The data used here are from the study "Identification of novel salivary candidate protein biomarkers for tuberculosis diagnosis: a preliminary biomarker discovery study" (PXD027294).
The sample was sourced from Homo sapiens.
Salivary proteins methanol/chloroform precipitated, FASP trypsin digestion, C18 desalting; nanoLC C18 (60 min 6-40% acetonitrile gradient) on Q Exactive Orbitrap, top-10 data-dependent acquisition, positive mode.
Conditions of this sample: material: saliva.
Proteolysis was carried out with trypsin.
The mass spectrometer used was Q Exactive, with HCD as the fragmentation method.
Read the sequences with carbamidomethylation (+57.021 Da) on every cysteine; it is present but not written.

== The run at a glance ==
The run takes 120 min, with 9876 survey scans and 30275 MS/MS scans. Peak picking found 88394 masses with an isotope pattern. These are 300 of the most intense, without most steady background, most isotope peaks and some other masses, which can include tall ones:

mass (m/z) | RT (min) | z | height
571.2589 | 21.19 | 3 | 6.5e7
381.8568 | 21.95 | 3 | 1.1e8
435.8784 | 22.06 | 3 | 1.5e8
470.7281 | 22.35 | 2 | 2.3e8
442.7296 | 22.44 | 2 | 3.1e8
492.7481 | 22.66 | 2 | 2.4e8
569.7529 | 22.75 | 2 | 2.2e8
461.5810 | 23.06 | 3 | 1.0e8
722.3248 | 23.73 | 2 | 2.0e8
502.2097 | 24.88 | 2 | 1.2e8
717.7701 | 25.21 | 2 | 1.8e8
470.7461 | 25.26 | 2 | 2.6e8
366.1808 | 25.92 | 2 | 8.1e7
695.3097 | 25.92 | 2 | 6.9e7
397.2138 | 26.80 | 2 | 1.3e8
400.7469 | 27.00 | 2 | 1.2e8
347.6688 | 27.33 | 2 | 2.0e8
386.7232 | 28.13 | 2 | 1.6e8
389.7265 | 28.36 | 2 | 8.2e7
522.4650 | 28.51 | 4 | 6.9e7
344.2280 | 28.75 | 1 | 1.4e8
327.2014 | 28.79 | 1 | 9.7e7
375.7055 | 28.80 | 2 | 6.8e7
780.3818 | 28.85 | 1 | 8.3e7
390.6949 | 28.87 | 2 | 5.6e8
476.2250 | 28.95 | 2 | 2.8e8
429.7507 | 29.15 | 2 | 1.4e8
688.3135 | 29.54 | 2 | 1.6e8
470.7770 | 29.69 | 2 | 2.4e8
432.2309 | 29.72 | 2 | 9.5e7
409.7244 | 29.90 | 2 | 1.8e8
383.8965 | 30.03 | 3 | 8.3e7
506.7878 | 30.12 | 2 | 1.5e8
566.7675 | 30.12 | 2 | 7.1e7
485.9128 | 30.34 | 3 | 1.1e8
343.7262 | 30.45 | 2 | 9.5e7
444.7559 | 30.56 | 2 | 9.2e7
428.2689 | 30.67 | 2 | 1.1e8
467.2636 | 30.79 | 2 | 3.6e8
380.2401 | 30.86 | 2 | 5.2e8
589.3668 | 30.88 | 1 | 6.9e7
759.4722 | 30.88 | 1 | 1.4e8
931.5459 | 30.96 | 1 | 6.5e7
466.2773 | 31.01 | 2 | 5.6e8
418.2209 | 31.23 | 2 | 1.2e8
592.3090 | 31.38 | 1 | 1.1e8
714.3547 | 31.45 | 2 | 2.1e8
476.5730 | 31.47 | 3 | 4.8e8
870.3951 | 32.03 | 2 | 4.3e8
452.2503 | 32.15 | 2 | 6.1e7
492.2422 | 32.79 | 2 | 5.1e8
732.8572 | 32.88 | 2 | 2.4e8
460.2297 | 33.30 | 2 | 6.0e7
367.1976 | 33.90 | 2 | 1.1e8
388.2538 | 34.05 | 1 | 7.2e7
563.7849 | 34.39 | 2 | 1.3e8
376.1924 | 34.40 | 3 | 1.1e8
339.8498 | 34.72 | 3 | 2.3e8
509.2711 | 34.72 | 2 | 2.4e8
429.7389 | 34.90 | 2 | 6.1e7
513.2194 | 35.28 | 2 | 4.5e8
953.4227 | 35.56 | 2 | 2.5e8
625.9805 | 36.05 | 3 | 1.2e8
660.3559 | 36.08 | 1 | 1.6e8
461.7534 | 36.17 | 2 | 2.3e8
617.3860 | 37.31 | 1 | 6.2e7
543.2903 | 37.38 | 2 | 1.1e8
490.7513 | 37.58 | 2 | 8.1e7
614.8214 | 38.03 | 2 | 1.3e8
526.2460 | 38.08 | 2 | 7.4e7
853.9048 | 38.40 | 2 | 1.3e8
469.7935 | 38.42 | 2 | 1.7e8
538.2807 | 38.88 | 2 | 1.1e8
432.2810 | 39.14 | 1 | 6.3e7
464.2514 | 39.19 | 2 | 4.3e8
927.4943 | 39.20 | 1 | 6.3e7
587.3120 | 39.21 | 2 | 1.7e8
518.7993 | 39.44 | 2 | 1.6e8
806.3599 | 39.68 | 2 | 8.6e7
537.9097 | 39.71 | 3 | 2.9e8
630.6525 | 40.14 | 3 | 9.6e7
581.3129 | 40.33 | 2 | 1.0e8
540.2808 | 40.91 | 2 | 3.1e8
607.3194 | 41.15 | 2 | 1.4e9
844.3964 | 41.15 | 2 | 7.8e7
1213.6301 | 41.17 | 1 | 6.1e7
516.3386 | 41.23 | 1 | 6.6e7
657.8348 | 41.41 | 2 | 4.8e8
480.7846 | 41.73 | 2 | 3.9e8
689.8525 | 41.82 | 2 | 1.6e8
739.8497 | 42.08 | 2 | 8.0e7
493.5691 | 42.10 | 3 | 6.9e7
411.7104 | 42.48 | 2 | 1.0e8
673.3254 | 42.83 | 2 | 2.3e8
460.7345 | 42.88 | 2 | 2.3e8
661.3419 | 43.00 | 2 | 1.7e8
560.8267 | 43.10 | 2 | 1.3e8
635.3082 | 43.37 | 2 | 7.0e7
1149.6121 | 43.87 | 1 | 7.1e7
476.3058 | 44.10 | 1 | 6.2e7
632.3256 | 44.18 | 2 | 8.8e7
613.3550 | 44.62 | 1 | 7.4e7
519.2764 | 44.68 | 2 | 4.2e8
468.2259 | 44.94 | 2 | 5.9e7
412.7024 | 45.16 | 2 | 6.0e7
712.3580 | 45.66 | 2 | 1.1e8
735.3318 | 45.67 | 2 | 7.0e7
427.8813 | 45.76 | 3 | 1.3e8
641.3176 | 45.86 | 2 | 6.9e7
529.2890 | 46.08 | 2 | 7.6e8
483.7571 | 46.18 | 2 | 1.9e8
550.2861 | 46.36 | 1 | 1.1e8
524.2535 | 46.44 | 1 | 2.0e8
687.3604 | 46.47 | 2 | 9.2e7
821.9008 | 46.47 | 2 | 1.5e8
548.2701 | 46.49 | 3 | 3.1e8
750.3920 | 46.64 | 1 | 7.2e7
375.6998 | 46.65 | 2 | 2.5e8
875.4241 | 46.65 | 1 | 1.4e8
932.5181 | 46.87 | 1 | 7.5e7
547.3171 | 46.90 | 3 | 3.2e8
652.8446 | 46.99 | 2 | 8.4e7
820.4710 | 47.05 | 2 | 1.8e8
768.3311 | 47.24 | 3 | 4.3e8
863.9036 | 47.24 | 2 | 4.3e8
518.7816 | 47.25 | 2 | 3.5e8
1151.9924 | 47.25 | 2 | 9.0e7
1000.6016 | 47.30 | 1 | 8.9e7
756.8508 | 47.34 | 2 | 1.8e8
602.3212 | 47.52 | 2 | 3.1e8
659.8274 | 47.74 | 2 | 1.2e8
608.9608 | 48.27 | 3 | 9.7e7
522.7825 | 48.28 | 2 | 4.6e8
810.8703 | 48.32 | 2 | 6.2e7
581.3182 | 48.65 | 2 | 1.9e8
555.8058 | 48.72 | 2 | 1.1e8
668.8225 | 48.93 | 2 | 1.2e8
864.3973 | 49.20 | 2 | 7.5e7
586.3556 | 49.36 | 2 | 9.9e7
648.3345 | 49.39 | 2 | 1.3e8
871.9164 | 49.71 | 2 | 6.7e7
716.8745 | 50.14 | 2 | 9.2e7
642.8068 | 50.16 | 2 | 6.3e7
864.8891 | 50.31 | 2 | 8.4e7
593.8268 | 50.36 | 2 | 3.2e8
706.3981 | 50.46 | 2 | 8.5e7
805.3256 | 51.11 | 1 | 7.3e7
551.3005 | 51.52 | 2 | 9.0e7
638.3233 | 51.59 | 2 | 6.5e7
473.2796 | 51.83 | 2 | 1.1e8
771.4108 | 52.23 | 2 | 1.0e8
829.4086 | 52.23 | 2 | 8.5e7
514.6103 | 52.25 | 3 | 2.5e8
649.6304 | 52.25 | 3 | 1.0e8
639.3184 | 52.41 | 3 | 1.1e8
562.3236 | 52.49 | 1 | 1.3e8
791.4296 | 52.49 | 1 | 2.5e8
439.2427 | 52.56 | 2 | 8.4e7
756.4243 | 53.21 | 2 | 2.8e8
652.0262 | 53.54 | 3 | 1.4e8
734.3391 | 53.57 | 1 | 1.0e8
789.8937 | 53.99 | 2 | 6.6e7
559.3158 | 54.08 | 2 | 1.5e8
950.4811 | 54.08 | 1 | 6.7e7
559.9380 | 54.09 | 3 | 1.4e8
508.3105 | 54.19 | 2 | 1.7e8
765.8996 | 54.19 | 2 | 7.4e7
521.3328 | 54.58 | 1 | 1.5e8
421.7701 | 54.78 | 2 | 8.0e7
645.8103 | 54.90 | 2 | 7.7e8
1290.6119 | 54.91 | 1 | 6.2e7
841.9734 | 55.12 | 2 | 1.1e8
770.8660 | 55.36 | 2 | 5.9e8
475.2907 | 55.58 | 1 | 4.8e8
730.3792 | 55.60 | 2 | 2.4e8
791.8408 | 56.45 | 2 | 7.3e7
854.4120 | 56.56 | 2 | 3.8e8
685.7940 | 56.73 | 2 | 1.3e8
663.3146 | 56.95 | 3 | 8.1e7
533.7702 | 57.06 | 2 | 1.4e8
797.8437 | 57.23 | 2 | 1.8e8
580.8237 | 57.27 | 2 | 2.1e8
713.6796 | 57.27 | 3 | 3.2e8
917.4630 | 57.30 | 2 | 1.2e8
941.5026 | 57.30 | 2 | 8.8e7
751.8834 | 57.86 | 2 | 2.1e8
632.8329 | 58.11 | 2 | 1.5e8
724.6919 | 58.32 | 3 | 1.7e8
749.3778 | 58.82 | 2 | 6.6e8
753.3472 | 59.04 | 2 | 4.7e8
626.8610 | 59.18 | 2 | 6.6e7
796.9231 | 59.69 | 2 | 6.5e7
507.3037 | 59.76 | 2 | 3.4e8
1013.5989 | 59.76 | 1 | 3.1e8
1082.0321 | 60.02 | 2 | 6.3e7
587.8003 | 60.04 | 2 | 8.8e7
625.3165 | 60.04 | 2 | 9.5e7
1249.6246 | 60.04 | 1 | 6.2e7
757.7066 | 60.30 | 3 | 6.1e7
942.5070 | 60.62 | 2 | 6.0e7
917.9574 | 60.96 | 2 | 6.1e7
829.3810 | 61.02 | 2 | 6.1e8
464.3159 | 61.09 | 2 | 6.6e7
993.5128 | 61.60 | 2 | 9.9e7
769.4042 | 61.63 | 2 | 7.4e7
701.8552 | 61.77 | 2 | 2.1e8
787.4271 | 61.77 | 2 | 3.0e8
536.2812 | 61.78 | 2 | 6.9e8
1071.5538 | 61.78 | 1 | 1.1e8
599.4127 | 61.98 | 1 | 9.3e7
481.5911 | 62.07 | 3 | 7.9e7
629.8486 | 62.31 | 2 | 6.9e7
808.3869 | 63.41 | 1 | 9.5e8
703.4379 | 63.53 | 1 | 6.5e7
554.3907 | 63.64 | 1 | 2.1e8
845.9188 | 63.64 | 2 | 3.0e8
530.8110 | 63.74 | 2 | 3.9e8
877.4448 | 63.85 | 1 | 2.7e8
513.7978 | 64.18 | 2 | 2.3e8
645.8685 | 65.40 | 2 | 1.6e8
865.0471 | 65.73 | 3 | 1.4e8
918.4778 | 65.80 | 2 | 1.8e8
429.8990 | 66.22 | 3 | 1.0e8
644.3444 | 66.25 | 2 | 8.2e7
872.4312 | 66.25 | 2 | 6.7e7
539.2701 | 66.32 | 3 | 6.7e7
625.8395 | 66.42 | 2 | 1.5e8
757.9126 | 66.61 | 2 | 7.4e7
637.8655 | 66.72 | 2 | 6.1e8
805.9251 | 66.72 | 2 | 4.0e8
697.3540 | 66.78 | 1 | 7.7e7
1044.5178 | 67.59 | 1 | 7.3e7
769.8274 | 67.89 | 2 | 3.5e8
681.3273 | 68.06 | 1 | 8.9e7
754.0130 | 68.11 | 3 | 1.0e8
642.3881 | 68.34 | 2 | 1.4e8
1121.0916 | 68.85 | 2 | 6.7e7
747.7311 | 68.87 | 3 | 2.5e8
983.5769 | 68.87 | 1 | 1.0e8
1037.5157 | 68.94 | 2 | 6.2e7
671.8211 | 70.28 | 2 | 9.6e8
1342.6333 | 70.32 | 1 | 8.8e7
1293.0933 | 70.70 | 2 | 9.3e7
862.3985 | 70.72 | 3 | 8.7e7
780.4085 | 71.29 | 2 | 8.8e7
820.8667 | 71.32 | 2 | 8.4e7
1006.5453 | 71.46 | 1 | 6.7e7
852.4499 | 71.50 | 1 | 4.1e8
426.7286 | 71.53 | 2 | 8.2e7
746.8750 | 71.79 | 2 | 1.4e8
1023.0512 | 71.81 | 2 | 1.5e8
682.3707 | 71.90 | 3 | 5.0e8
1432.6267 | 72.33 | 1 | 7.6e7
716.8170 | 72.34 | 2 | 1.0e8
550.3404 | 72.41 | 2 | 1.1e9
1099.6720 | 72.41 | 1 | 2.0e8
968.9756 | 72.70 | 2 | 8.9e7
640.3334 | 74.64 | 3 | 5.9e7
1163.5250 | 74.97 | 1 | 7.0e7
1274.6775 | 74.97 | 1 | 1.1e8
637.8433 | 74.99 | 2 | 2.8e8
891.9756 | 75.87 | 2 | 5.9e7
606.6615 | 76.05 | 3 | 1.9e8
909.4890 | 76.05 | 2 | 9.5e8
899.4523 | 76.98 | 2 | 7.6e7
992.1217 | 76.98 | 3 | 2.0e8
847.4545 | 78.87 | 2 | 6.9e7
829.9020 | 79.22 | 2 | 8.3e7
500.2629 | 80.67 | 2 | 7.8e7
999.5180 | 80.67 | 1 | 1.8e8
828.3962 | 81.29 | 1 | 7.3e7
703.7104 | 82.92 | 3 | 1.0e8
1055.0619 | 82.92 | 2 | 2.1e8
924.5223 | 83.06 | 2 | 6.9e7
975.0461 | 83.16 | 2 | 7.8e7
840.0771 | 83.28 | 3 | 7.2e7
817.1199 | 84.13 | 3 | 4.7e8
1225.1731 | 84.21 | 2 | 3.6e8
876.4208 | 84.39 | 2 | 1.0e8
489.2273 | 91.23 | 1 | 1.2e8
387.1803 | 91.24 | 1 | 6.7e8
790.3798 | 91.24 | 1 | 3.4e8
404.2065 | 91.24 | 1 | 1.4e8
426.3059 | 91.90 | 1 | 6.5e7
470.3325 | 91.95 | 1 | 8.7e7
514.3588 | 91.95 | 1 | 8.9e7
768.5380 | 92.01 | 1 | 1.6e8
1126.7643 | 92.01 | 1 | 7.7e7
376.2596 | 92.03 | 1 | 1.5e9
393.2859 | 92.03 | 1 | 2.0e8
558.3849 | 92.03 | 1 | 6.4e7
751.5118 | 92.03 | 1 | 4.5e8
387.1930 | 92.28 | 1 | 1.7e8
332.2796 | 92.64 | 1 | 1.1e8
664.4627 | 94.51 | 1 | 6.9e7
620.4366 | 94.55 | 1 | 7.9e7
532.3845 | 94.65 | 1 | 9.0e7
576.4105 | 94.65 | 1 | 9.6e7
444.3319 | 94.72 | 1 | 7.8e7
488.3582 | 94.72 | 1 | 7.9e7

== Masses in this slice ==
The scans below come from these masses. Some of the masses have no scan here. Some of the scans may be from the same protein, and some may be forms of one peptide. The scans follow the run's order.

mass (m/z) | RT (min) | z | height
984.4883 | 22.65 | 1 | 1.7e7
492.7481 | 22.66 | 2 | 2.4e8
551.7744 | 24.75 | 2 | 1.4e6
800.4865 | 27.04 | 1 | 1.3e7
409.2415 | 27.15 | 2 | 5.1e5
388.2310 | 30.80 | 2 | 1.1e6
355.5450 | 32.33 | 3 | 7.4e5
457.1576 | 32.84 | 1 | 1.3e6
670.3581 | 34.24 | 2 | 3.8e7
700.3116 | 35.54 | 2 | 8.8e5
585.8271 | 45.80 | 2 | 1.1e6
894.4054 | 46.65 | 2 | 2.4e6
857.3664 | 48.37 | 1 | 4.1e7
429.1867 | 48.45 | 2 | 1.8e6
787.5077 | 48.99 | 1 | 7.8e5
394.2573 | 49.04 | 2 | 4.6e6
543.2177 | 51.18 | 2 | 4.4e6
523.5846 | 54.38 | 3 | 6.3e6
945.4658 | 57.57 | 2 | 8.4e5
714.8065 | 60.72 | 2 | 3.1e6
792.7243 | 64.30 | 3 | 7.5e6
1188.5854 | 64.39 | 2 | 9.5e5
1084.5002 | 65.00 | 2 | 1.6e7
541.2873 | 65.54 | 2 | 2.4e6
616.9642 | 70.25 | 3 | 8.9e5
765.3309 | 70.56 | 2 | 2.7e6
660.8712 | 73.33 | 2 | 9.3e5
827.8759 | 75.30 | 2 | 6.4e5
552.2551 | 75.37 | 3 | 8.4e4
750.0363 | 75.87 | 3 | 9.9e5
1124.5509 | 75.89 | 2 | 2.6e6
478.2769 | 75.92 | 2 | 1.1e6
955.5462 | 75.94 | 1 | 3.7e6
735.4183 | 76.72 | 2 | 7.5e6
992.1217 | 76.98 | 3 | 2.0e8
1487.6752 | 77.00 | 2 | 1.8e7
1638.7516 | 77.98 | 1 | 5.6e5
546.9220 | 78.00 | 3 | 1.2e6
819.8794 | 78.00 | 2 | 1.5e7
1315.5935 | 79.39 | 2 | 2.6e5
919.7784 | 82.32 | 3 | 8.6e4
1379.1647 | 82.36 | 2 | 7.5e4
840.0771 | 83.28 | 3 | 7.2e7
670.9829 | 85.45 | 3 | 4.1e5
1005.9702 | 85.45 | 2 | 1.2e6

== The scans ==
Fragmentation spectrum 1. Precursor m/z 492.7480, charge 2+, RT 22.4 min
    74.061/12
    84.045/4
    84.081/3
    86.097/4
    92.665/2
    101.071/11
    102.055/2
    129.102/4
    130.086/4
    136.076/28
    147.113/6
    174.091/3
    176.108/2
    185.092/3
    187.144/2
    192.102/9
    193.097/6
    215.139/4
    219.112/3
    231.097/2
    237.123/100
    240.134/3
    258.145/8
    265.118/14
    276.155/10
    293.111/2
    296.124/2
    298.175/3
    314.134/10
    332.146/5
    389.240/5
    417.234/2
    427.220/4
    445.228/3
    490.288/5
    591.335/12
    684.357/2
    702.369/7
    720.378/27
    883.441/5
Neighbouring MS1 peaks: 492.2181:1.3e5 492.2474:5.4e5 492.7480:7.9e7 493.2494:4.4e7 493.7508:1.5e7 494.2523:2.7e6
First choice: TYETTLEK 0.99
Source protein: Albumin (ALB, P02768)
Fragment assignments: 74.061 a1+, 84.045 immonium E-H2O, 84.081 immonium K-NH3, 86.097 immonium L/I, 102.055 immonium E, 129.102 y1-H2O+, 130.086 y1-NH3+, 136.076 immonium Y, 147.113 y1+, 187.144 internal-TL-CO, 215.139 internal-TL, 231.097 internal-ET, 237.123 a2+, 258.145 y2-H2O+, 265.118 b2+, 276.155 y2+, 293.111 internal-YE, 314.134 internal-ETT-H2O, 332.146 internal-ETT, 389.240 y3+, 445.228 internal-ETTL, 490.288 y4+, 591.335 y5+, 702.369 y6-H2O+, 720.378 y6+, 883.441 y7+

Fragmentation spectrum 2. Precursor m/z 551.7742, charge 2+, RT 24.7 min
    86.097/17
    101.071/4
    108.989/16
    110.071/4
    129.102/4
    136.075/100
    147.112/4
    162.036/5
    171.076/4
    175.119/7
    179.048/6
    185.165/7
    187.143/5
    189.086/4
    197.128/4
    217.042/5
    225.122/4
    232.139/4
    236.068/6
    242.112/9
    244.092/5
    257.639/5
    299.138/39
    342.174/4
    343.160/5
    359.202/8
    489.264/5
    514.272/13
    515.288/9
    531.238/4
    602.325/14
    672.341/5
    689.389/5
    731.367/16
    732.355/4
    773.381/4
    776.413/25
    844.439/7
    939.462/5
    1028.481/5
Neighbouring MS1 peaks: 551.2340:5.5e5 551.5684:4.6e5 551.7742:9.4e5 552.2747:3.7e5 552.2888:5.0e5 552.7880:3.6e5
First choice: YYSTVDQVK 0.85
Source protein: Ceruloplasmin (CP, P00450)
Fragment assignments: 101.071 immonium Q, 129.102 y1-H2O+, 136.075 immonium Y, 147.112 y1+, 171.076 internal-ST-H2O, 189.086 internal-ST, 244.092 internal-DQ, 299.138 a2+, 343.160 internal-VDQ, 489.264 y4+, 689.389 y6+, 776.413 y7+, 939.462 y8+

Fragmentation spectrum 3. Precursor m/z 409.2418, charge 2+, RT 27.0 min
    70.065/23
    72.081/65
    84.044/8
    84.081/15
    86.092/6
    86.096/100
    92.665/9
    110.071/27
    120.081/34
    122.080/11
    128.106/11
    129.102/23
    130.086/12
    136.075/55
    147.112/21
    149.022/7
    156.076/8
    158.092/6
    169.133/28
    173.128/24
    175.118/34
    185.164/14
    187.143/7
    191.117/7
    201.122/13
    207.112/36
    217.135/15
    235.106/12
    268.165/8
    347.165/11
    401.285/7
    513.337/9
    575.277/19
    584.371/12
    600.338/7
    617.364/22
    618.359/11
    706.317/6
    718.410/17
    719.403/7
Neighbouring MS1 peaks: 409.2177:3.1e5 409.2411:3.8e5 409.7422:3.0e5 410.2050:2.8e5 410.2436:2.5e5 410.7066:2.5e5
First choice: VTSELLR 0.95
Source protein: Beta-mannosidase (MANBA, O00462) (or a close relative)
Fragment assignments: 72.081 immonium V, 84.044 immonium E-H2O, 86.096 immonium L/I, 158.092 y1-NH3+, 173.128 a2+, 175.118 y1+, 201.122 b2+, 401.285 y3+, 600.338 y5-NH3+, 617.364 y5+, 718.410 y6+

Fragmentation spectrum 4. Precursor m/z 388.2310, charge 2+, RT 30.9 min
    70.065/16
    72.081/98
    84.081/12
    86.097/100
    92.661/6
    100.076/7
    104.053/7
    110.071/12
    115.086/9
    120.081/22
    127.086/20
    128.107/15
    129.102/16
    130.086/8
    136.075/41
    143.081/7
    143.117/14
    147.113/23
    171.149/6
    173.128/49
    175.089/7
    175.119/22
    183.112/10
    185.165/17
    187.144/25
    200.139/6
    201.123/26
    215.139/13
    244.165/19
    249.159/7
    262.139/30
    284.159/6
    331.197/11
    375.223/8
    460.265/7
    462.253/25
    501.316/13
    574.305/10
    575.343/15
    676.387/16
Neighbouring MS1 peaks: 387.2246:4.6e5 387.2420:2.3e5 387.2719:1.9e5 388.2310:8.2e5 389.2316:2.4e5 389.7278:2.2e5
First choice: VTLTVDK 0.90
Fragment assignments: 72.081 immonium V, 84.081 immonium K-NH3, 86.097 immonium L/I, 129.102 y1-H2O+, 130.086 y1-NH3+, 147.113 y1+, 173.128 a2+, 183.112 b2-H2O+, 187.144 internal-TL-CO, 201.123 b2+, 215.139 internal-TL, 262.139 y2+, 462.253 y4+, 575.343 y5+, 676.387 y6+

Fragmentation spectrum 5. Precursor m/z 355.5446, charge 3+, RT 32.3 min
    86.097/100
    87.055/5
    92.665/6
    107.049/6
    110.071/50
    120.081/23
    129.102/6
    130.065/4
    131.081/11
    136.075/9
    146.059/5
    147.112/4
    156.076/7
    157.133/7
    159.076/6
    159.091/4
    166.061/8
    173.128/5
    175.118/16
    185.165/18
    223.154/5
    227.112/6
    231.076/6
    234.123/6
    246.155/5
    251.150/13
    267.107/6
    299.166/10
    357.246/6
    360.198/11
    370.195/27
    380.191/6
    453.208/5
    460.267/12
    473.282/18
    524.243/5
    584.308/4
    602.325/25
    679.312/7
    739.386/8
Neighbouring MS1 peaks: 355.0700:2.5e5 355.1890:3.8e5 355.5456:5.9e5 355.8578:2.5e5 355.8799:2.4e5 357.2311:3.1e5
First choice: LVLHELGAGR 0.99
Source protein: Thymidine phosphorylase (TYMP, P19971)
Fragment assignments: 86.097 immonium L/I, 110.071 immonium H, 175.118 y1+, 185.165 a2+, 223.154 internal-LH-CO, 251.150 internal-LH, 267.107 internal-HE, 360.198 y4+, 370.195 y7++, 380.191 internal-LHE, 473.282 y5+, 584.308 y6-H2O+, 602.325 y6+, 739.386 y7+

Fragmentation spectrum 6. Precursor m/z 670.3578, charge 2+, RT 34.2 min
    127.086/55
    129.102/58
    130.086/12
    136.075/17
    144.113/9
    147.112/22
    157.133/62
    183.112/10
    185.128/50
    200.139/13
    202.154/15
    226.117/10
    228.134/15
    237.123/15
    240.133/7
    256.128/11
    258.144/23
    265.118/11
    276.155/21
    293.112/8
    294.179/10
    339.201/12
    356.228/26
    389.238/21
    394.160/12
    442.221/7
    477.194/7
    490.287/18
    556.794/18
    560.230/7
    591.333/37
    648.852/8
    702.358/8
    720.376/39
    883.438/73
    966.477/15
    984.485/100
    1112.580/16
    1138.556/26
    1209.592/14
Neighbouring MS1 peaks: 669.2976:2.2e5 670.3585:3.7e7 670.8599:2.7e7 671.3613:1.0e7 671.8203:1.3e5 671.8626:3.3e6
First choice: unknown

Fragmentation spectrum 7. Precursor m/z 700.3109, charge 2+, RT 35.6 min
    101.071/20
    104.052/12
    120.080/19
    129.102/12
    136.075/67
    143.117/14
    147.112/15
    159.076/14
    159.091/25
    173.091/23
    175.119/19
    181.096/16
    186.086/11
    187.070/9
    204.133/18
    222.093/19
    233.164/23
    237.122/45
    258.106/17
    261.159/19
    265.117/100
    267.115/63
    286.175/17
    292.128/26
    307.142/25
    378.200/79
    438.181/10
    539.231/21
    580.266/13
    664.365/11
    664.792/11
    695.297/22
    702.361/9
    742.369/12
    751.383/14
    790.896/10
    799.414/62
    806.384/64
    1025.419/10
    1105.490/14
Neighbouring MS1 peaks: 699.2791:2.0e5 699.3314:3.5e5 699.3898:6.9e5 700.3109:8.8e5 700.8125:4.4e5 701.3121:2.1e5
First choice: MYGNQPGLTMCK 0.90
Source protein: Ceruloplasmin (CP, P00450)
Fragment assignments: 101.071 immonium Q, 104.052 immonium M, 129.102 y1-H2O+, 136.075 immonium Y, 147.112 y1+, 267.115 a2+, 307.142 y2+, 438.181 y3+, 539.231 y4+, 806.384 y7+

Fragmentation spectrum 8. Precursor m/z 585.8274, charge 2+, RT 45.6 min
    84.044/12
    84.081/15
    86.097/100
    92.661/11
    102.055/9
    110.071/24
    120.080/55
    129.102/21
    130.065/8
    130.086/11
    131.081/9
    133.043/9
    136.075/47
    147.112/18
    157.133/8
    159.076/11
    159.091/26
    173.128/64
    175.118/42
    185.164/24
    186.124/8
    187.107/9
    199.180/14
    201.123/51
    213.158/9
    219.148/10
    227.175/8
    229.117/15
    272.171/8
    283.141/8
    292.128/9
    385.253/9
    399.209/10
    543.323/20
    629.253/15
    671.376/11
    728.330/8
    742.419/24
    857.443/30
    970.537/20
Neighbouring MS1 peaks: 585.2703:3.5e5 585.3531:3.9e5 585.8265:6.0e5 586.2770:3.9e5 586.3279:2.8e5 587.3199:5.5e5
First choice: SLLDAQSAPLR 0.99
Source protein: Beta-lactoglobulin (LGB, P02754, Bos taurus), a common contaminant
Fragment assignments: 84.044 immonium Q-NH3, 86.097 immonium L/I, 131.081 internal-SA-CO, 159.076 internal-SA, 173.128 a2+, 175.118 y1+, 199.180 internal-LL-CO, 201.123 b2+, 227.175 internal-LL, 229.117 internal-LD, 385.253 y3+, 543.323 y5+, 671.376 y6+, 742.419 y7+, 857.443 y8+

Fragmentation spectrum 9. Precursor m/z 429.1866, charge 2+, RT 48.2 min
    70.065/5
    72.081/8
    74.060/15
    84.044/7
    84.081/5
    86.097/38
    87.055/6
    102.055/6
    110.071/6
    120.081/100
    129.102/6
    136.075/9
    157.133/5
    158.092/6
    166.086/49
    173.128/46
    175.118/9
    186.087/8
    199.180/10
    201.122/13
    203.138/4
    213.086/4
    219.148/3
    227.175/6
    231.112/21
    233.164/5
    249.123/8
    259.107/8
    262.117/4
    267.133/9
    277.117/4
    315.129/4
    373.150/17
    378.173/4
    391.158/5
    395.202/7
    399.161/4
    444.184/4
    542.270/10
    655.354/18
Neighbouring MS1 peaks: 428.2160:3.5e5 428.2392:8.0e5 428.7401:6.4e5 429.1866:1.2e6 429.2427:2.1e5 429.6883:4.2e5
First choice: EFNAETF 0.95
Source protein: Albumin (ALB, P02768)
Fragment assignments: 74.060 immonium T, 84.044 immonium E-H2O, 87.055 immonium N, 102.055 a1+, 120.081 immonium F, 158.092 internal-NA-CO, 166.086 y1+, 186.087 internal-NA, 249.123 a2+, 259.107 b2-H2O+, 262.117 internal-FN, 267.133 y2+, 277.117 b2+, 315.129 internal-NAE, 373.150 b3-H2O+, 378.173 y3-H2O+, 391.158 b3+, 444.184 b4-H2O+

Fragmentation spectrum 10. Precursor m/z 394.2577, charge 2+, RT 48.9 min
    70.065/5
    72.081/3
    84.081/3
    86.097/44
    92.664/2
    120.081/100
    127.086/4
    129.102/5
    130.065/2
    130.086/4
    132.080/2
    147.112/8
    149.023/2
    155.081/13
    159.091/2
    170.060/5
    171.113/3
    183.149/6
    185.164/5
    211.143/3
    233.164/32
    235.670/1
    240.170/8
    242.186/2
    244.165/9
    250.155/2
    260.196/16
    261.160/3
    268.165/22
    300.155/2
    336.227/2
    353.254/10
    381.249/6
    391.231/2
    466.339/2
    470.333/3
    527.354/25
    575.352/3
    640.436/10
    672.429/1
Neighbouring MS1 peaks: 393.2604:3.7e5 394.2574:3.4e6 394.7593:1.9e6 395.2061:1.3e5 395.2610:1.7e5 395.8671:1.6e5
First choice: FLGPIIK 0.98
Source protein: Ceruloplasmin (CP, P00450)
Fragment assignments: 70.065 immonium P, 84.081 immonium K-NH3, 86.097 immonium L/I, 120.081 immonium F, 127.086 internal-GP-CO, 129.102 y1-H2O+, 130.086 y1-NH3+, 147.112 y1+, 155.081 internal-GP, 171.113 internal-LG, 183.149 internal-PI-CO, 211.143 internal-PI, 233.164 a2+, 235.670 y4++, 242.186 y2-H2O+, 260.196 y2+, 261.160 b2+, 268.165 internal-LGP, 381.249 internal-LGPI, 470.333 y4+, 527.354 y5+, 640.436 y6+

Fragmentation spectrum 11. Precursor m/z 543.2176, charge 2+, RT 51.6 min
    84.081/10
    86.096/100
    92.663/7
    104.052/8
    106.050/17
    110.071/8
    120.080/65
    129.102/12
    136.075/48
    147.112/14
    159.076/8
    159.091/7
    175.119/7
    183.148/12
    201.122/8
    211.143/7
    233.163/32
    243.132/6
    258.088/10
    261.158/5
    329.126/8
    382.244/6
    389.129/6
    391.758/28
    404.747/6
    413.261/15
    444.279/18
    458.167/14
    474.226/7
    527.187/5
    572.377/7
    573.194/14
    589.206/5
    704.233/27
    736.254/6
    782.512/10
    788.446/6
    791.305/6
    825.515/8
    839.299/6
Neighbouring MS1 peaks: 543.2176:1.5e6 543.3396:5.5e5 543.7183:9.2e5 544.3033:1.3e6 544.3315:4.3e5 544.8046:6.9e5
First choice: MPCAEDYLS 0.65
Source protein: Albumin (ALB, P02768), if the peptide is right
Fragment assignments: 86.096 immonium L/I, 104.052 immonium M, 106.050 y1+, 136.075 immonium Y, 201.122 y2-H2O+, 329.126 internal-PCA, 389.129 b3+, 458.167 internal-PCAE, 573.194 internal-PCAED, 589.206 b5+, 704.233 b6+

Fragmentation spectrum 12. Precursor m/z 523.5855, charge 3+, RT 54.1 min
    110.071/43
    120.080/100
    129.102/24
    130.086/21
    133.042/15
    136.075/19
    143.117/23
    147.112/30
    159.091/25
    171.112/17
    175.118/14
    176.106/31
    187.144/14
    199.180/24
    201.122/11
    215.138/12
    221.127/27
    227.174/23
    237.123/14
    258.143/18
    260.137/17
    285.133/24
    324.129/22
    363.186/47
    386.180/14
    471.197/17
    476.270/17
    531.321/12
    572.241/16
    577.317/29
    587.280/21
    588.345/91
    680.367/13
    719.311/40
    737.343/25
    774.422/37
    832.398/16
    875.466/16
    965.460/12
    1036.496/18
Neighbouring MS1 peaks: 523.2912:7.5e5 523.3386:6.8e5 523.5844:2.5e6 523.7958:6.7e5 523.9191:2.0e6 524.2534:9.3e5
First choice: FTFHADICTLSEK 0.99
Source protein: Albumin (ALB, P02768)
Fragment assignments: 110.071 immonium H, 120.080 immonium F, 129.102 y1-H2O+, 130.086 y1-NH3+, 133.042 immonium C(cam), 147.112 y1+, 187.144 internal-TL-CO, 201.122 internal-LS, 215.138 internal-TL, 221.127 a2+, 258.143 y2-H2O+, 285.133 internal-FH, 324.129 internal-HAD, 363.186 y3+, 386.180 internal-TFH, 471.197 internal-FHAD, 476.270 y4+, 577.317 y5+, 587.280 y10++, 719.311 b6+, 737.343 y6+, 832.398 b7+, 965.460 y8+, 1036.496 y9+

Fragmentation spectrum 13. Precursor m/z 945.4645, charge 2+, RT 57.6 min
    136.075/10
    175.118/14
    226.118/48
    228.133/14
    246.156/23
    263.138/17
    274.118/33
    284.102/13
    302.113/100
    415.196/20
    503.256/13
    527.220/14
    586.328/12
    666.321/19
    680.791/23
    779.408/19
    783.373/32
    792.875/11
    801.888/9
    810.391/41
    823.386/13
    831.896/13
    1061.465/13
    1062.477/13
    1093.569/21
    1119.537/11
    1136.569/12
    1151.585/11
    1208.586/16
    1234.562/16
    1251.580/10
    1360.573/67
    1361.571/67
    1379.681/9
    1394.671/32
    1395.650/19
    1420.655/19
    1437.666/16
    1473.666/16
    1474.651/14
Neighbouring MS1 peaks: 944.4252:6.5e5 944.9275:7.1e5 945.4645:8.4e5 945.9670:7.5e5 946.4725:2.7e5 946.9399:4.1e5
First choice: LNPQWDGEK[Carbamyl]LYQEAR 0.75
Source protein: Lactoperoxidase (LPO, P22079), if the peptide is right
Fragment assignments: 136.075 immonium Y, 175.118 y1+, 228.133 b2+, 246.156 y2+, 503.256 y4+, 527.220 internal-PQWD, 666.321 y5+, 779.408 y6+, 783.373 y12++, 823.386 y13-NH3++, 831.896 y13++, 1119.537 y9-NH3+, 1136.569 y9+, 1234.562 y10-NH3+, 1251.580 y10+, 1420.655 y11-NH3+, 1437.666 y11+

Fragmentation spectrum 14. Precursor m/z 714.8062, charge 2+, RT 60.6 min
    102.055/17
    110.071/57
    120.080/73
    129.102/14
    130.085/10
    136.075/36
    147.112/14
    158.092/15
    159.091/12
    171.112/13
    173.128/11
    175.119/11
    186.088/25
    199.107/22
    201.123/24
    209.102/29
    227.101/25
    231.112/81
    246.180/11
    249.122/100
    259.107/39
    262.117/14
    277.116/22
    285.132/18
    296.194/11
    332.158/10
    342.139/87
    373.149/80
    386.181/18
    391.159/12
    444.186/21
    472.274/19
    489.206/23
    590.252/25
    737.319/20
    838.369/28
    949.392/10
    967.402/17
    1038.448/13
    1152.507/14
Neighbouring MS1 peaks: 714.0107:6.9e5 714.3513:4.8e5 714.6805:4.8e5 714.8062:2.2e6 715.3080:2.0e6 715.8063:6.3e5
Against scan 9, the neutral mass is about 571.24 Da heavier. The peaks in common include that scan's b2+ and b3+. Moved by the same mass: scan 9's y1+ to 737.319 (y6+ here), y2+ to 838.369 (y7+ here).
First choice: EFNAETFTFHAD 0.99
Source protein: Albumin (ALB, P02768)
Fragment assignments: 102.055 a1+, 110.071 immonium H, 120.080 immonium F, 158.092 internal-NA-CO, 186.088 internal-NA, 209.102 internal-HA, 249.122 a2+, 259.107 b2-H2O+, 262.117 internal-FN, 277.116 b2+, 285.132 internal-FH, 342.139 y3+, 373.149 b3-H2O+, 386.181 internal-TFH, 391.159 b3+, 444.186 b4-H2O+, 489.206 y4+, 590.252 y5+, 737.319 y6+, 838.369 y7+, 949.392 y8-H2O+, 967.402 y8+, 1038.448 y9+

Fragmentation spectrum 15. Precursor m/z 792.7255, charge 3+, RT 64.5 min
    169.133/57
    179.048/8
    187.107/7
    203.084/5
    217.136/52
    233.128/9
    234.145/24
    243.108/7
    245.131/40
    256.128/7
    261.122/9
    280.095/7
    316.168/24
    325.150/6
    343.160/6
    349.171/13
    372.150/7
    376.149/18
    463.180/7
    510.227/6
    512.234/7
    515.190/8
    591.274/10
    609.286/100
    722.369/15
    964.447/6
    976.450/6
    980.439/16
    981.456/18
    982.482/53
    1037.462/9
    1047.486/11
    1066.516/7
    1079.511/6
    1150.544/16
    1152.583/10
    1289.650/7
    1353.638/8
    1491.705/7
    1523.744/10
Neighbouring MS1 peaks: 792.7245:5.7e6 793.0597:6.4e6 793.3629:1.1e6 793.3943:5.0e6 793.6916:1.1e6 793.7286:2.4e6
First choice: LMAVNQEVSDHGLPYLPYDSK 0.99
Source protein: Lactoperoxidase (LPO, P22079)
Fragment assignments: 187.107 internal-VS, 203.084 internal-MA, 217.136 a2+, 233.128 internal-PY-CO, 234.145 y2+, 243.108 internal-NQ, 245.131 b2+, 261.122 internal-PY, 316.168 b3+, 349.171 y3+, 372.150 internal-NQE, 376.149 internal-PYD, 463.180 internal-PYDS, 512.234 y4+, 591.274 y5-H2O+, 609.286 y5+, 722.369 y6+, 981.456 y17++, 982.482 y8+, 1066.516 y19++, 1152.583 y10+, 1289.650 y11+

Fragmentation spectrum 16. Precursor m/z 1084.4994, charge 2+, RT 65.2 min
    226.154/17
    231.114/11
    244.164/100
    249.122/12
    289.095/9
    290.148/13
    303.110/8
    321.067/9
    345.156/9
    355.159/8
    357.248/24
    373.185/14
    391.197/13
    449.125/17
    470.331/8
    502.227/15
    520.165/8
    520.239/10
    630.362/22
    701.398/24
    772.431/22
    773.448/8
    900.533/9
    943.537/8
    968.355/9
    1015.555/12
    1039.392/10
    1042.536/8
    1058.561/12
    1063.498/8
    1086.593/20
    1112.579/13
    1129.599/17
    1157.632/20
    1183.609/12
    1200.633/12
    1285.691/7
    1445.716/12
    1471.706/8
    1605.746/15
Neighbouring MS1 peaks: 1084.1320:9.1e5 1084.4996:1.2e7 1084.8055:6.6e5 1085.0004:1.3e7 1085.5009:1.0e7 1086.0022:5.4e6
First choice: AAFTECCQAADK[Carbamyl]AACLLPK 0.90
Source protein: Albumin (ALB, P02768)
Fragment assignments: 226.154 y2-H2O+, 244.164 y2+, 249.122 internal-FT, 289.095 internal-CQ, 290.148 b3+, 303.110 internal-AAC, 321.067 internal-CC, 345.156 internal-ACL, 357.248 y3+, 373.185 b4-H2O+, 391.197 b4+, 449.125 internal-CCQ, 470.331 y4+, 502.227 b5-H2O+, 520.165 internal-CCQA, 520.239 b5+, 630.362 y5+, 701.398 y6+, 772.431 y7+, 943.537 y8+, 968.355 b8+, 1039.392 b9+, 1058.561 y9+, 1112.579 y10-NH3+, 1129.599 y10+, 1183.609 y11-NH3+, 1200.633 y11+, 1471.706 y13-NH3+

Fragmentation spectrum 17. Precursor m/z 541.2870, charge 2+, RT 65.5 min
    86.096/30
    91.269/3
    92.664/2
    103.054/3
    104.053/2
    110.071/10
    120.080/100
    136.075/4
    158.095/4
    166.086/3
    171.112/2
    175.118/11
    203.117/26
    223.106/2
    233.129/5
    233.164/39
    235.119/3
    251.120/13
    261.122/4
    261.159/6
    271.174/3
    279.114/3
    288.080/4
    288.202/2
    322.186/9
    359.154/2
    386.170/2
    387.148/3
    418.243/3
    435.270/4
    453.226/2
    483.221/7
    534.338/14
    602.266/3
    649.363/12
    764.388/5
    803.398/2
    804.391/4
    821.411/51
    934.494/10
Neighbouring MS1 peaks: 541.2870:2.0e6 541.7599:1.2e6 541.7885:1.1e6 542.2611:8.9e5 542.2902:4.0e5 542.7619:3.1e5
First choice: FLGDDVFLR 0.99
Source protein: Glycogen phosphorylase, liver form (PYGL, P06737)
Fragment assignments: 86.096 immonium L/I, 120.080 immonium F, 171.112 internal-LG, 175.118 y1+, 233.164 a2+, 261.159 b2+, 271.174 y2-NH3+, 288.080 internal-GDD, 288.202 y2+, 387.148 internal-GDDV, 418.243 y3-NH3+, 435.270 y3+, 534.338 y4+, 649.363 y5+, 764.388 y6+, 803.398 y7-H2O+, 804.391 y7-NH3+, 821.411 y7+, 934.494 y8+

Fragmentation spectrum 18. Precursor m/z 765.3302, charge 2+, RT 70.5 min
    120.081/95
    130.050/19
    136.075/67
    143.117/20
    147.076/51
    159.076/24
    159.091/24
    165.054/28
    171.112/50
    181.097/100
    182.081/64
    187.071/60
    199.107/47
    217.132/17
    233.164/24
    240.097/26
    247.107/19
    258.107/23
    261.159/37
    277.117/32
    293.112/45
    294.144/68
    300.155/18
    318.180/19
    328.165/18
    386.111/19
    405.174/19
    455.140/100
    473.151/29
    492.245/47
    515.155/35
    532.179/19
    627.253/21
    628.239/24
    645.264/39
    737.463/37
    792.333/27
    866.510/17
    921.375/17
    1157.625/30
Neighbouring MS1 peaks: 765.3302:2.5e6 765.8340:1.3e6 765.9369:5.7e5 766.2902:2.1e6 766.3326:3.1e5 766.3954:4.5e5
First choice: QNCELFEQLGEY 0.90
Source protein: Albumin (ALB, P02768)
Fragment assignments: 120.081 immonium F, 136.075 immonium Y, 182.081 y1+, 293.112 y2-H2O+, 300.155 internal-LGE, 386.111 b3-NH3+, 405.174 internal-FEQ, 515.155 b4-NH3+, 532.179 b4+, 627.253 b5-H2O+, 628.239 b5-NH3+, 645.264 b5+, 792.333 b6+, 921.375 b7+

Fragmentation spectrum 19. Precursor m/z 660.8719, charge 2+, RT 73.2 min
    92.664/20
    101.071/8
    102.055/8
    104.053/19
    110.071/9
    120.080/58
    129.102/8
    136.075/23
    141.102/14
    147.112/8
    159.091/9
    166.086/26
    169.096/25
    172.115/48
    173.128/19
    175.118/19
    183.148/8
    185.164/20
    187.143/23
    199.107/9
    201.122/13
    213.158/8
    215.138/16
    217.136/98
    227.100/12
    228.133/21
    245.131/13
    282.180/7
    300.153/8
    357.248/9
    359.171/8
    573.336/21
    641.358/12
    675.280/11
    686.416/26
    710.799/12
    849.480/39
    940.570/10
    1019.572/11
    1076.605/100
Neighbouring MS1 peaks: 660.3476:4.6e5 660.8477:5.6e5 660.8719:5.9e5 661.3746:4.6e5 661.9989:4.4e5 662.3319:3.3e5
First choice: MIGGLYLGELVR 0.99
Source protein: Hexokinase-3 (HK3, P52790)
Fragment assignments: 102.055 immonium E, 104.053 immonium M, 136.075 immonium Y, 175.118 y1+, 185.164 internal-LV-CO, 213.158 internal-LV, 217.136 a2+, 228.133 internal-IGG, 245.131 b2+, 300.153 internal-LGE, 359.171 b4+, 573.336 y5+, 686.416 y6+, 849.480 y7+, 1076.605 y10+

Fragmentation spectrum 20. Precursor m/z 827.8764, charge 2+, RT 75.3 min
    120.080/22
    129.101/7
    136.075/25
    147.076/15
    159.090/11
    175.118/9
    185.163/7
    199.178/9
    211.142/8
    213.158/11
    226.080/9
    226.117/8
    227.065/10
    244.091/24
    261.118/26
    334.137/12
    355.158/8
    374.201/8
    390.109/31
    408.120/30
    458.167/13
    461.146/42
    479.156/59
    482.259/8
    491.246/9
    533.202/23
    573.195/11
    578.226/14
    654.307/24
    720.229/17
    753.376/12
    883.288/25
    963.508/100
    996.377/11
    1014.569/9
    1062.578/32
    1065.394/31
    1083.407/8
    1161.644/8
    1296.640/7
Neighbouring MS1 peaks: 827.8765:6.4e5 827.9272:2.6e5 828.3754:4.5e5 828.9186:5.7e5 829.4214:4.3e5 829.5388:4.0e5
First choice: M[Oxidation]PCAEDYLSVVLNQ 0.98
Source protein: Albumin (ALB, P02768)
Fragment assignments: 136.075 immonium Y, 147.076 y1+, 244.091 y2-NH3+, 261.118 y2+, 374.201 y3+, 458.167 internal-PCAE, 573.195 internal-PCAED, 720.229 b6+, 883.288 b7+, 996.377 b8+, 1065.394 b9-H2O+, 1083.407 b9+

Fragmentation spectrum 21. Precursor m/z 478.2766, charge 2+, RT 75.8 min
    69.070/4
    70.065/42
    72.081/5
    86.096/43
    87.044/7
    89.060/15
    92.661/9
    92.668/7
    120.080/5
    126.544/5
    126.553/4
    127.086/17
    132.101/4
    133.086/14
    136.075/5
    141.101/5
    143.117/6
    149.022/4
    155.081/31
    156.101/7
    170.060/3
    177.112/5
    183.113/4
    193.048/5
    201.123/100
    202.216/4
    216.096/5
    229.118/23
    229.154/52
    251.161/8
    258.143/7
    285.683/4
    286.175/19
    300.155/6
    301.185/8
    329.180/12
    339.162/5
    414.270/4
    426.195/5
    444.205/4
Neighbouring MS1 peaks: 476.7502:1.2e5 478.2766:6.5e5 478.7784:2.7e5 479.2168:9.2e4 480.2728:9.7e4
First choice: DIASGLIGPL 0.99
Source protein: Ceruloplasmin (CP, P00450) (or a close relative)
Fragment assignments: 70.065 immonium P, 86.096 immonium L/I, 127.086 internal-GP-CO, 132.101 y1+, 155.081 internal-GP, 201.123 a2+, 216.096 internal-ASG, 229.118 b2+, 229.154 y2+, 258.143 internal-SGL, 286.175 y3+, 300.155 b3+, 329.180 internal-IASG, 426.195 b5-H2O+, 444.205 b5+

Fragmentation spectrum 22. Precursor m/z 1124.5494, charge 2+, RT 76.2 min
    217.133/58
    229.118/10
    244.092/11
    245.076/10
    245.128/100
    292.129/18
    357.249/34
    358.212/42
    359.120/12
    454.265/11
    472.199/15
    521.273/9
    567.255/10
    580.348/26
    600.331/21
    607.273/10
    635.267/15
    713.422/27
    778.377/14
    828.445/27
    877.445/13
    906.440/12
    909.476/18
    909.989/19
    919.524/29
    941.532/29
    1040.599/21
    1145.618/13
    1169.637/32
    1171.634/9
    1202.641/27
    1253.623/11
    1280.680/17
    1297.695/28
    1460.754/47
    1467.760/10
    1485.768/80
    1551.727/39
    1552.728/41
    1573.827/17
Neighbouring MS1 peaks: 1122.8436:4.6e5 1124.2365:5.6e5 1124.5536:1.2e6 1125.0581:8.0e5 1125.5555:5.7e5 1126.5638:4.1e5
First choice: LDENYQPWGPEPELPLHTL 0.90
Source protein: Lactoperoxidase (LPO, P22079)
Fragment assignments: 229.118 b2+, 359.120 internal-DEN, 472.199 b4+, 567.255 internal-PWGPE, 580.348 y5+, 607.273 a5+, 635.267 b5+, 919.524 y8+, 1145.618 y10+, 1202.641 y11+, 1467.760 y13-H2O+, 1485.768 y13+

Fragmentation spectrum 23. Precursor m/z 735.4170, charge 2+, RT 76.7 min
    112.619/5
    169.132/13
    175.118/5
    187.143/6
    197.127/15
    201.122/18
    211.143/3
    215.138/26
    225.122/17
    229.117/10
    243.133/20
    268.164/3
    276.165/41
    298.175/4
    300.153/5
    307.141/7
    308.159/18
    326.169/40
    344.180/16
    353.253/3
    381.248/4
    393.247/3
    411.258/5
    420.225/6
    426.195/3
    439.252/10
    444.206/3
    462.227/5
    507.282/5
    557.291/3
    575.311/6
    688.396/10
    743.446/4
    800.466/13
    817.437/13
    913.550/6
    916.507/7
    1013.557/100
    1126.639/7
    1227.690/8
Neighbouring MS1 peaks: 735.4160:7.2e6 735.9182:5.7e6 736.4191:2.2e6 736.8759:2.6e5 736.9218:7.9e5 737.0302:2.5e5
Compared with scan 21, the neutral mass is about 514.28 Da heavier. The peaks in common include that scan's b2+, b3+ and b5+. Moved by the same mass: scan 21's y2+ to 743.446 (y6+ here), y3+ to 800.466 (y7+ here).
First choice: DIASGLIGPLIICK 0.90
Source protein: Ceruloplasmin (CP, P00450)
Fragment assignments: 201.122 a2+, 229.117 b2+, 300.153 b3+, 307.141 y2+, 420.225 y3+, 426.195 b5-H2O+, 444.206 b5+, 557.291 b6+, 743.446 y6+, 800.466 y7+, 913.550 y8+

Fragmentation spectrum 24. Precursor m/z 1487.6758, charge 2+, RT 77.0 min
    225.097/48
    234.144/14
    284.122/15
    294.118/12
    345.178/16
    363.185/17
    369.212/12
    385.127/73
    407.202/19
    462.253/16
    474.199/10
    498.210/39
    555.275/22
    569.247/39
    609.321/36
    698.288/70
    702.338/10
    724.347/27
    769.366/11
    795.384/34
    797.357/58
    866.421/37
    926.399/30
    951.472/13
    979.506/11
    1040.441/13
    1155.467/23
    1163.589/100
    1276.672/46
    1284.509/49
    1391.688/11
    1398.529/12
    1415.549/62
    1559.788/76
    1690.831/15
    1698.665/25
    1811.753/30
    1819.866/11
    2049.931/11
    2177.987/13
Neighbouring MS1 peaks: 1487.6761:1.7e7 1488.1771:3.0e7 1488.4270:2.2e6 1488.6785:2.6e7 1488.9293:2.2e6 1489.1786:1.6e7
First choice: SHCIAEVENDEMPADLPSLAADFVESK 0.99
Source protein: Albumin (ALB, P02768)
Fragment assignments: 225.097 b2+, 234.144 y2+, 284.122 internal-PAD, 345.178 y3-H2O+, 363.185 y3+, 369.212 internal-PSLA, 385.127 b3+, 462.253 y4+, 474.199 internal-CIAE, 498.210 b4+, 555.275 internal-PSLAAD, 569.247 b5+, 609.321 y5+, 698.288 b6+, 724.347 y6+, 769.366 a7+, 795.384 y7+, 797.357 b7+, 866.421 y8+, 926.399 b8+, 979.506 y9+, 1040.441 b9+, 1155.467 b10+, 1163.589 y11+, 1276.672 y12+, 1284.509 b11+, 1391.688 y13+, 1398.529 b12-NH3+, 1415.549 b12+, 1559.788 y15+, 1690.831 y16+, 1698.665 b15+, 1811.753 b16+, 1819.866 y17+, 2177.987 y20+

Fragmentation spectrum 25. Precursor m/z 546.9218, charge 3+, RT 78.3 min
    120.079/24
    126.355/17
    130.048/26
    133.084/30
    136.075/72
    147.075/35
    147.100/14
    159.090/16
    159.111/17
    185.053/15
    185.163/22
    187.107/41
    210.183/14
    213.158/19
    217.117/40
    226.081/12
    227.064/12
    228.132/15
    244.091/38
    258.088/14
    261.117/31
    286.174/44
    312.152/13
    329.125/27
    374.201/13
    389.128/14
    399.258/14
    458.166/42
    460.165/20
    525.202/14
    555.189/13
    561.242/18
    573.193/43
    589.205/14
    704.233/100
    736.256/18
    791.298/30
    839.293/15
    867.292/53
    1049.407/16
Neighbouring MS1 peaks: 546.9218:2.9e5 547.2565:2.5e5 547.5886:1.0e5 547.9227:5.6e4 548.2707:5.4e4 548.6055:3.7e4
Compared with scan 20, the neutral mass is about 15.99 Da lighter. Shared peaks include scan 20's y1+, y2+ and y3+. Moved by the same mass: scan 20's b6+ to 704.233, b7+ to 867.292.
First choice: MPCAEDYLSVVLNQ 0.99
Source protein: Albumin (ALB, P02768)
Fragment assignments: 130.048 y1-NH3+, 136.075 immonium Y, 147.075 y1+, 159.111 internal-SV-CO, 185.163 internal-VL-CO, 187.107 internal-SV, 213.158 internal-VL, 228.132 internal-LN, 244.091 y2-NH3+, 258.088 internal-PC, 261.117 y2+, 286.174 internal-SVV, 329.125 internal-PCA, 374.201 y3+, 389.128 b3+, 399.258 internal-LSVV, 458.166 internal-PCAE, 460.165 b4+, 573.193 internal-PCAED, 589.205 b5+, 704.233 b6+, 736.256 internal-PCAEDY, 839.293 a7+, 867.292 b7+, 1049.407 b9-H2O+

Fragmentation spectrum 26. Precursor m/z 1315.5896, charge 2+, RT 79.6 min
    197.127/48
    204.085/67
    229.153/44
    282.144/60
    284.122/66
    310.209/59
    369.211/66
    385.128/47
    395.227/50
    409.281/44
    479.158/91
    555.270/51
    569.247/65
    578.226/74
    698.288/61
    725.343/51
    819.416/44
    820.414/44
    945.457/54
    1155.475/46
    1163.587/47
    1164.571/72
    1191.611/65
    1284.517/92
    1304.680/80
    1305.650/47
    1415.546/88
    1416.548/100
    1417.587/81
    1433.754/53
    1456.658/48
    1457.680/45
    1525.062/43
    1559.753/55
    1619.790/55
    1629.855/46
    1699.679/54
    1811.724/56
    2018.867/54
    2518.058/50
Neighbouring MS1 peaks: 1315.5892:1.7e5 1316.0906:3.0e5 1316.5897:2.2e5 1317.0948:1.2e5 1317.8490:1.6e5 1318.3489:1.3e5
Compared with scan 24, the neutral mass is about 344.17 Da lighter. Recurring here: that scan's b3+, b5+, b6+, b10+, b11+, b12+ and b16+. Moved by the same mass: scan 24's y11+ to 819.416 (y8+ here).
First choice: SHCIAEVENDEMPADLPSLAADFV 0.90
Source protein: Albumin (ALB, P02768)
Fragment assignments: 284.122 internal-PAD, 369.211 internal-PSLA, 385.128 b3+, 555.270 internal-PSLAAD, 569.247 b5+, 698.288 b6+, 819.416 y8+, 820.414 y8+ M+1, 1155.475 b10+, 1284.517 b11+, 1415.546 b12+, 1416.548 b12+ M+1, 1457.680 y14-H2O+, 1811.724 b16+

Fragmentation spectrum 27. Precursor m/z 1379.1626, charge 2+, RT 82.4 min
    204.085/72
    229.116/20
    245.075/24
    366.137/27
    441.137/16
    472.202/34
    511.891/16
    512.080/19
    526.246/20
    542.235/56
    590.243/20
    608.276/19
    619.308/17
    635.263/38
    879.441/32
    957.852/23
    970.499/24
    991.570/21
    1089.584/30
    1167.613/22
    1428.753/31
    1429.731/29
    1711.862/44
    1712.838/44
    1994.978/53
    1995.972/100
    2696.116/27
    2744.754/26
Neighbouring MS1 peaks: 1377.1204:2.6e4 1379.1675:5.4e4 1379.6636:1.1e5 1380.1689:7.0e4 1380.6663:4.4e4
Against scan 22, this peptide measures about 509.23 Da heavier. Recurring here: scan 22's b2+, b4+ and b5+. Moved by the same mass: scan 22's y5+ to 1089.584 (y9+ here), y8+ to 1428.753 (y12+ here), y11+ to 1711.862 (y15+ here), y13+ to 1994.978 (y17+ here).
First choice: LDENYQPWGPEPELPLHTLFFNT 0.90
Source protein: Lactoperoxidase (LPO, P22079)
Fragment assignments: 229.116 b2+, 472.202 b4+, 635.263 b5+, 879.441 y7+, 1089.584 y9+, 1428.753 y12+, 1711.862 y15+, 1994.978 y17+, 1995.972 y17+ M+1

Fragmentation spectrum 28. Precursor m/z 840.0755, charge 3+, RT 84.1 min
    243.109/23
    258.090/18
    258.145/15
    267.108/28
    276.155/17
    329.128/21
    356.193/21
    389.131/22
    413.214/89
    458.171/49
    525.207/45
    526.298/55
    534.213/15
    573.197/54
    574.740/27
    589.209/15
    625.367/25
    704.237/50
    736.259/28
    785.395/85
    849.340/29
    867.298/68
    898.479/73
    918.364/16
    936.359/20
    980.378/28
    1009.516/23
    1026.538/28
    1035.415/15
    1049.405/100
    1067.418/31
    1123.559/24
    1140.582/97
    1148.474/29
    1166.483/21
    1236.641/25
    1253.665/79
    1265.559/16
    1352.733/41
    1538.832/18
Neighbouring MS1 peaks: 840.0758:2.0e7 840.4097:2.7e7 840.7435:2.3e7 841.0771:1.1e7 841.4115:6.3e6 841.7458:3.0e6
Compared with scan 25, this peptide measures about 879.46 Da heavier. Shared peaks include scan 25's b3+, b5+, b6+ and b7+. Moved by the same mass: scan 25's y1+ to 1026.538 (y8+ here), y2+ to 1140.582 (y9+ here), y3+ to 1253.665 (y10+ here).
First choice: MPCAEDYLSVVLNQLCVLHEK 0.80 / PMCAEDYLSVVLNQLCVLHEK 0.20
The order of two neighbouring residues is in doubt.
Source protein: Albumin (ALB, P02768), if the peptide is right
Fragment assignments under the best match: 243.109 internal-NQ, 258.090 internal-PC, 258.145 y2-H2O+, 267.108 internal-HE, 276.155 y2+, 329.128 internal-PCA, 356.193 internal-LNQ, 389.131 b3+, 413.214 y3+, 458.171 internal-PCAE, 526.298 y4+, 573.197 internal-PCAED, 589.209 b5+, 625.367 y5+, 704.237 b6+, 736.259 internal-PCAEDY, 785.395 y6+, 867.298 b7+, 898.479 y7+, 980.378 b8+, 1009.516 y8-NH3+, 1026.538 y8+, 1049.405 b9-H2O+, 1067.418 b9+, 1123.559 y9-NH3+, 1140.582 y9+, 1148.474 b10-H2O+, 1166.483 b10+, 1236.641 y10-NH3+, 1253.665 y10+, 1265.559 b11+, 1352.733 y11+, 1538.832 y13+

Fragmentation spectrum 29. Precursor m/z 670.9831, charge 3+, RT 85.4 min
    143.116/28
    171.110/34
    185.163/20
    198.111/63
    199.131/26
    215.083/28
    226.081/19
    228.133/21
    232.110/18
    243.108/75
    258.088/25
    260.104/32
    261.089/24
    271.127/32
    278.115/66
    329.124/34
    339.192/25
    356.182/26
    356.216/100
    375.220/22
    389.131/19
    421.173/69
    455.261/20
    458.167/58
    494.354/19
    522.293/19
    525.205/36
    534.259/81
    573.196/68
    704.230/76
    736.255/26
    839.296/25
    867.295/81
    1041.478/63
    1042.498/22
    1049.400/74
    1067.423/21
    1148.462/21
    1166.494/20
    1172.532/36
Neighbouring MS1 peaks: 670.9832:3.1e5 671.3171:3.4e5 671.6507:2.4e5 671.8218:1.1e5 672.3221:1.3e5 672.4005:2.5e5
Against scan 25, the neutral mass is about 372.18 Da heavier. Recurring here: that scan's b3+, b6+ and b7+.
First choice: MPCAEDYLSVVLNQLCV 0.90
Source protein: Albumin (ALB, P02768)
Fragment assignments: 260.104 y2-H2O+, 278.115 y2+, 329.124 internal-PCA, 389.131 b3+, 455.261 internal-VLNQ, 458.167 internal-PCAE, 573.196 internal-PCAED, 704.230 b6+, 736.255 internal-PCAEDY, 867.295 b7+, 1049.400 b9-H2O+, 1067.423 b9+, 1148.462 b10-H2O+, 1166.494 b10+

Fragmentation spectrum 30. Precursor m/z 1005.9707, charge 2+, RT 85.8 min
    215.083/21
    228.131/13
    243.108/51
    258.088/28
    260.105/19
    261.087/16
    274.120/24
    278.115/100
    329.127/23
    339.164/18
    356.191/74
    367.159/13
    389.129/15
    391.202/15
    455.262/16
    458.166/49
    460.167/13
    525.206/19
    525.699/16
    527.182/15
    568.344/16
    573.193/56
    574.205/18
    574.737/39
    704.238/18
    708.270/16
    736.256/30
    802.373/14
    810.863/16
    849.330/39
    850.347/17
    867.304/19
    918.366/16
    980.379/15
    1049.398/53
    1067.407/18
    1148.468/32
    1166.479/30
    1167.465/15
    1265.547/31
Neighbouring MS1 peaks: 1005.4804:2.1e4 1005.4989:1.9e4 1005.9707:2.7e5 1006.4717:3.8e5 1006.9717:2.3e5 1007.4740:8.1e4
The same neutral mass as scan 29, at another charge and at about the same time. Recurring here: that scan's b3+, b6+, b7+, b9+, b10+ and y2+.
First choice: MPCAEDYLSVVLNQLCV 0.99
Source protein: Albumin (ALB, P02768)
Fragment assignments: 260.105 y2-H2O+, 278.115 y2+, 329.127 internal-PCA, 356.191 internal-LNQ, 389.129 b3+, 391.202 y3+, 455.262 internal-VLNQ, 458.166 internal-PCAE, 460.167 b4+, 573.193 internal-PCAED, 704.238 b6+, 736.256 internal-PCAEDY, 867.304 b7+, 980.379 b8+, 1049.398 b9-H2O+, 1067.407 b9+, 1148.468 b10-H2O+, 1166.479 b10+, 1265.547 b11+

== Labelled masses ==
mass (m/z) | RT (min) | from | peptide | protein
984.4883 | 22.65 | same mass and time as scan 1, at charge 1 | TYETTLEK | ALB
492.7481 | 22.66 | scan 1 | TYETTLEK | ALB
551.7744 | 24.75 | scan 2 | YYSTVDQVK | CP
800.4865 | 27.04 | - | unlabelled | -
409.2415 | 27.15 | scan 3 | VTSELLR | MANBA (or a close relative)
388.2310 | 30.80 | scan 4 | VTLTVDK | -
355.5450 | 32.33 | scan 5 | LVLHELGAGR | TYMP
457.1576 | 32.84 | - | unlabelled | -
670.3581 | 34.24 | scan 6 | unlabelled | -
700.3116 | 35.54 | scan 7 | MYGNQPGLTMCK | CP
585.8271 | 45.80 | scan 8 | SLLDAQSAPLR | LGB of Bos taurus, a contaminant
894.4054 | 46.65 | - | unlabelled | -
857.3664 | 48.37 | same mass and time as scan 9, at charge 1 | EFNAETF | ALB
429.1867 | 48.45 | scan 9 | EFNAETF | ALB
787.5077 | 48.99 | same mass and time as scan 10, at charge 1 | FLGPIIK | CP
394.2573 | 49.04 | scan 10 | FLGPIIK | CP
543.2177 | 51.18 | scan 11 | MPCAEDYLS (uncertain) | ALB, if the peptide is right
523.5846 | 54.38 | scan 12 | FTFHADICTLSEK | ALB
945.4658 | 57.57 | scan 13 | LNPQWDGEK[Carbamyl]LYQEAR (uncertain) | LPO, if the peptide is right
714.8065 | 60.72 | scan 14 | EFNAETFTFHAD | ALB
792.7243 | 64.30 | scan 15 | LMAVNQEVSDHGLPYLPYDSK | LPO
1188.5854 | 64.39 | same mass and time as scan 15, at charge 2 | LMAVNQEVSDHGLPYLPYDSK | LPO
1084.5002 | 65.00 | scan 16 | AAFTECCQAADK[Carbamyl]AACLLPK | ALB
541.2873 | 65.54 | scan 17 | FLGDDVFLR | PYGL
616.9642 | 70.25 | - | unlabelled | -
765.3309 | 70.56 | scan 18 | QNCELFEQLGEY | ALB
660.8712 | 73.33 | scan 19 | MIGGLYLGELVR | HK3
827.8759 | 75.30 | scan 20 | M[Oxidation]PCAEDYLSVVLNQ | ALB
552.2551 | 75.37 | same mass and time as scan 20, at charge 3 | M[Oxidation]PCAEDYLSVVLNQ | ALB
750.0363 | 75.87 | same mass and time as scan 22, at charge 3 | LDENYQPWGPEPELPLHTL | LPO
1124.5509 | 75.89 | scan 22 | LDENYQPWGPEPELPLHTL | LPO
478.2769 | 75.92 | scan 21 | DIASGLIGPL | CP (or a close relative)
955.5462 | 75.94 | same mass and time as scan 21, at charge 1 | DIASGLIGPL | CP (or a close relative)
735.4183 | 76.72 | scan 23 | DIASGLIGPLIICK | CP
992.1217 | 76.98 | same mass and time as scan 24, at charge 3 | SHCIAEVENDEMPADLPSLAADFVESK | ALB
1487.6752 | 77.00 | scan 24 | SHCIAEVENDEMPADLPSLAADFVESK | ALB
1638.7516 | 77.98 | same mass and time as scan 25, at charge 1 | MPCAEDYLSVVLNQ | ALB
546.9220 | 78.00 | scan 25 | MPCAEDYLSVVLNQ | ALB
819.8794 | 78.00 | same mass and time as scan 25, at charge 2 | MPCAEDYLSVVLNQ | ALB
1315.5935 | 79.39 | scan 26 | SHCIAEVENDEMPADLPSLAADFV | ALB
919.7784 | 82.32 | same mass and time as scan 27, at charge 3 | LDENYQPWGPEPELPLHTLFFNT | LPO
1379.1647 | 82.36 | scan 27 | LDENYQPWGPEPELPLHTLFFNT | LPO
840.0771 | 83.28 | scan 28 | MPCAEDYLSVVLNQLCVLHEK (uncertain) | ALB, if the peptide is right
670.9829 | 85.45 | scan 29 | MPCAEDYLSVVLNQLCV | ALB
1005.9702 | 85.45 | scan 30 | MPCAEDYLSVVLNQLCV | ALB

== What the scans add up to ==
- Scans 1, 9, 12, 14, 16, 18, 20, 24, 25, 26, 29 and 30: 10 peptides of Albumin (ALB, P02768). These scans cover residues 187-205, 311-337, 376-383, 414-425, 470-486 and 525-543 of its 609 residues. Scans 11 and 28 may belong here too.
- Scans 2, 7, 10, 21 and 23: 5 peptides of Ceruloplasmin (CP, P00450). These scans cover residues 92-98, 188-201, 627-638 and 879-887 of its 1065 residues. 1 of the peptides could also come from a close relative.
- Scans 15, 22 and 27: 3 peptides of Lactoperoxidase (LPO, P22079). These scans cover residues 329-349 and 478-500 of its 712 residues. Scan 13 may belong here too.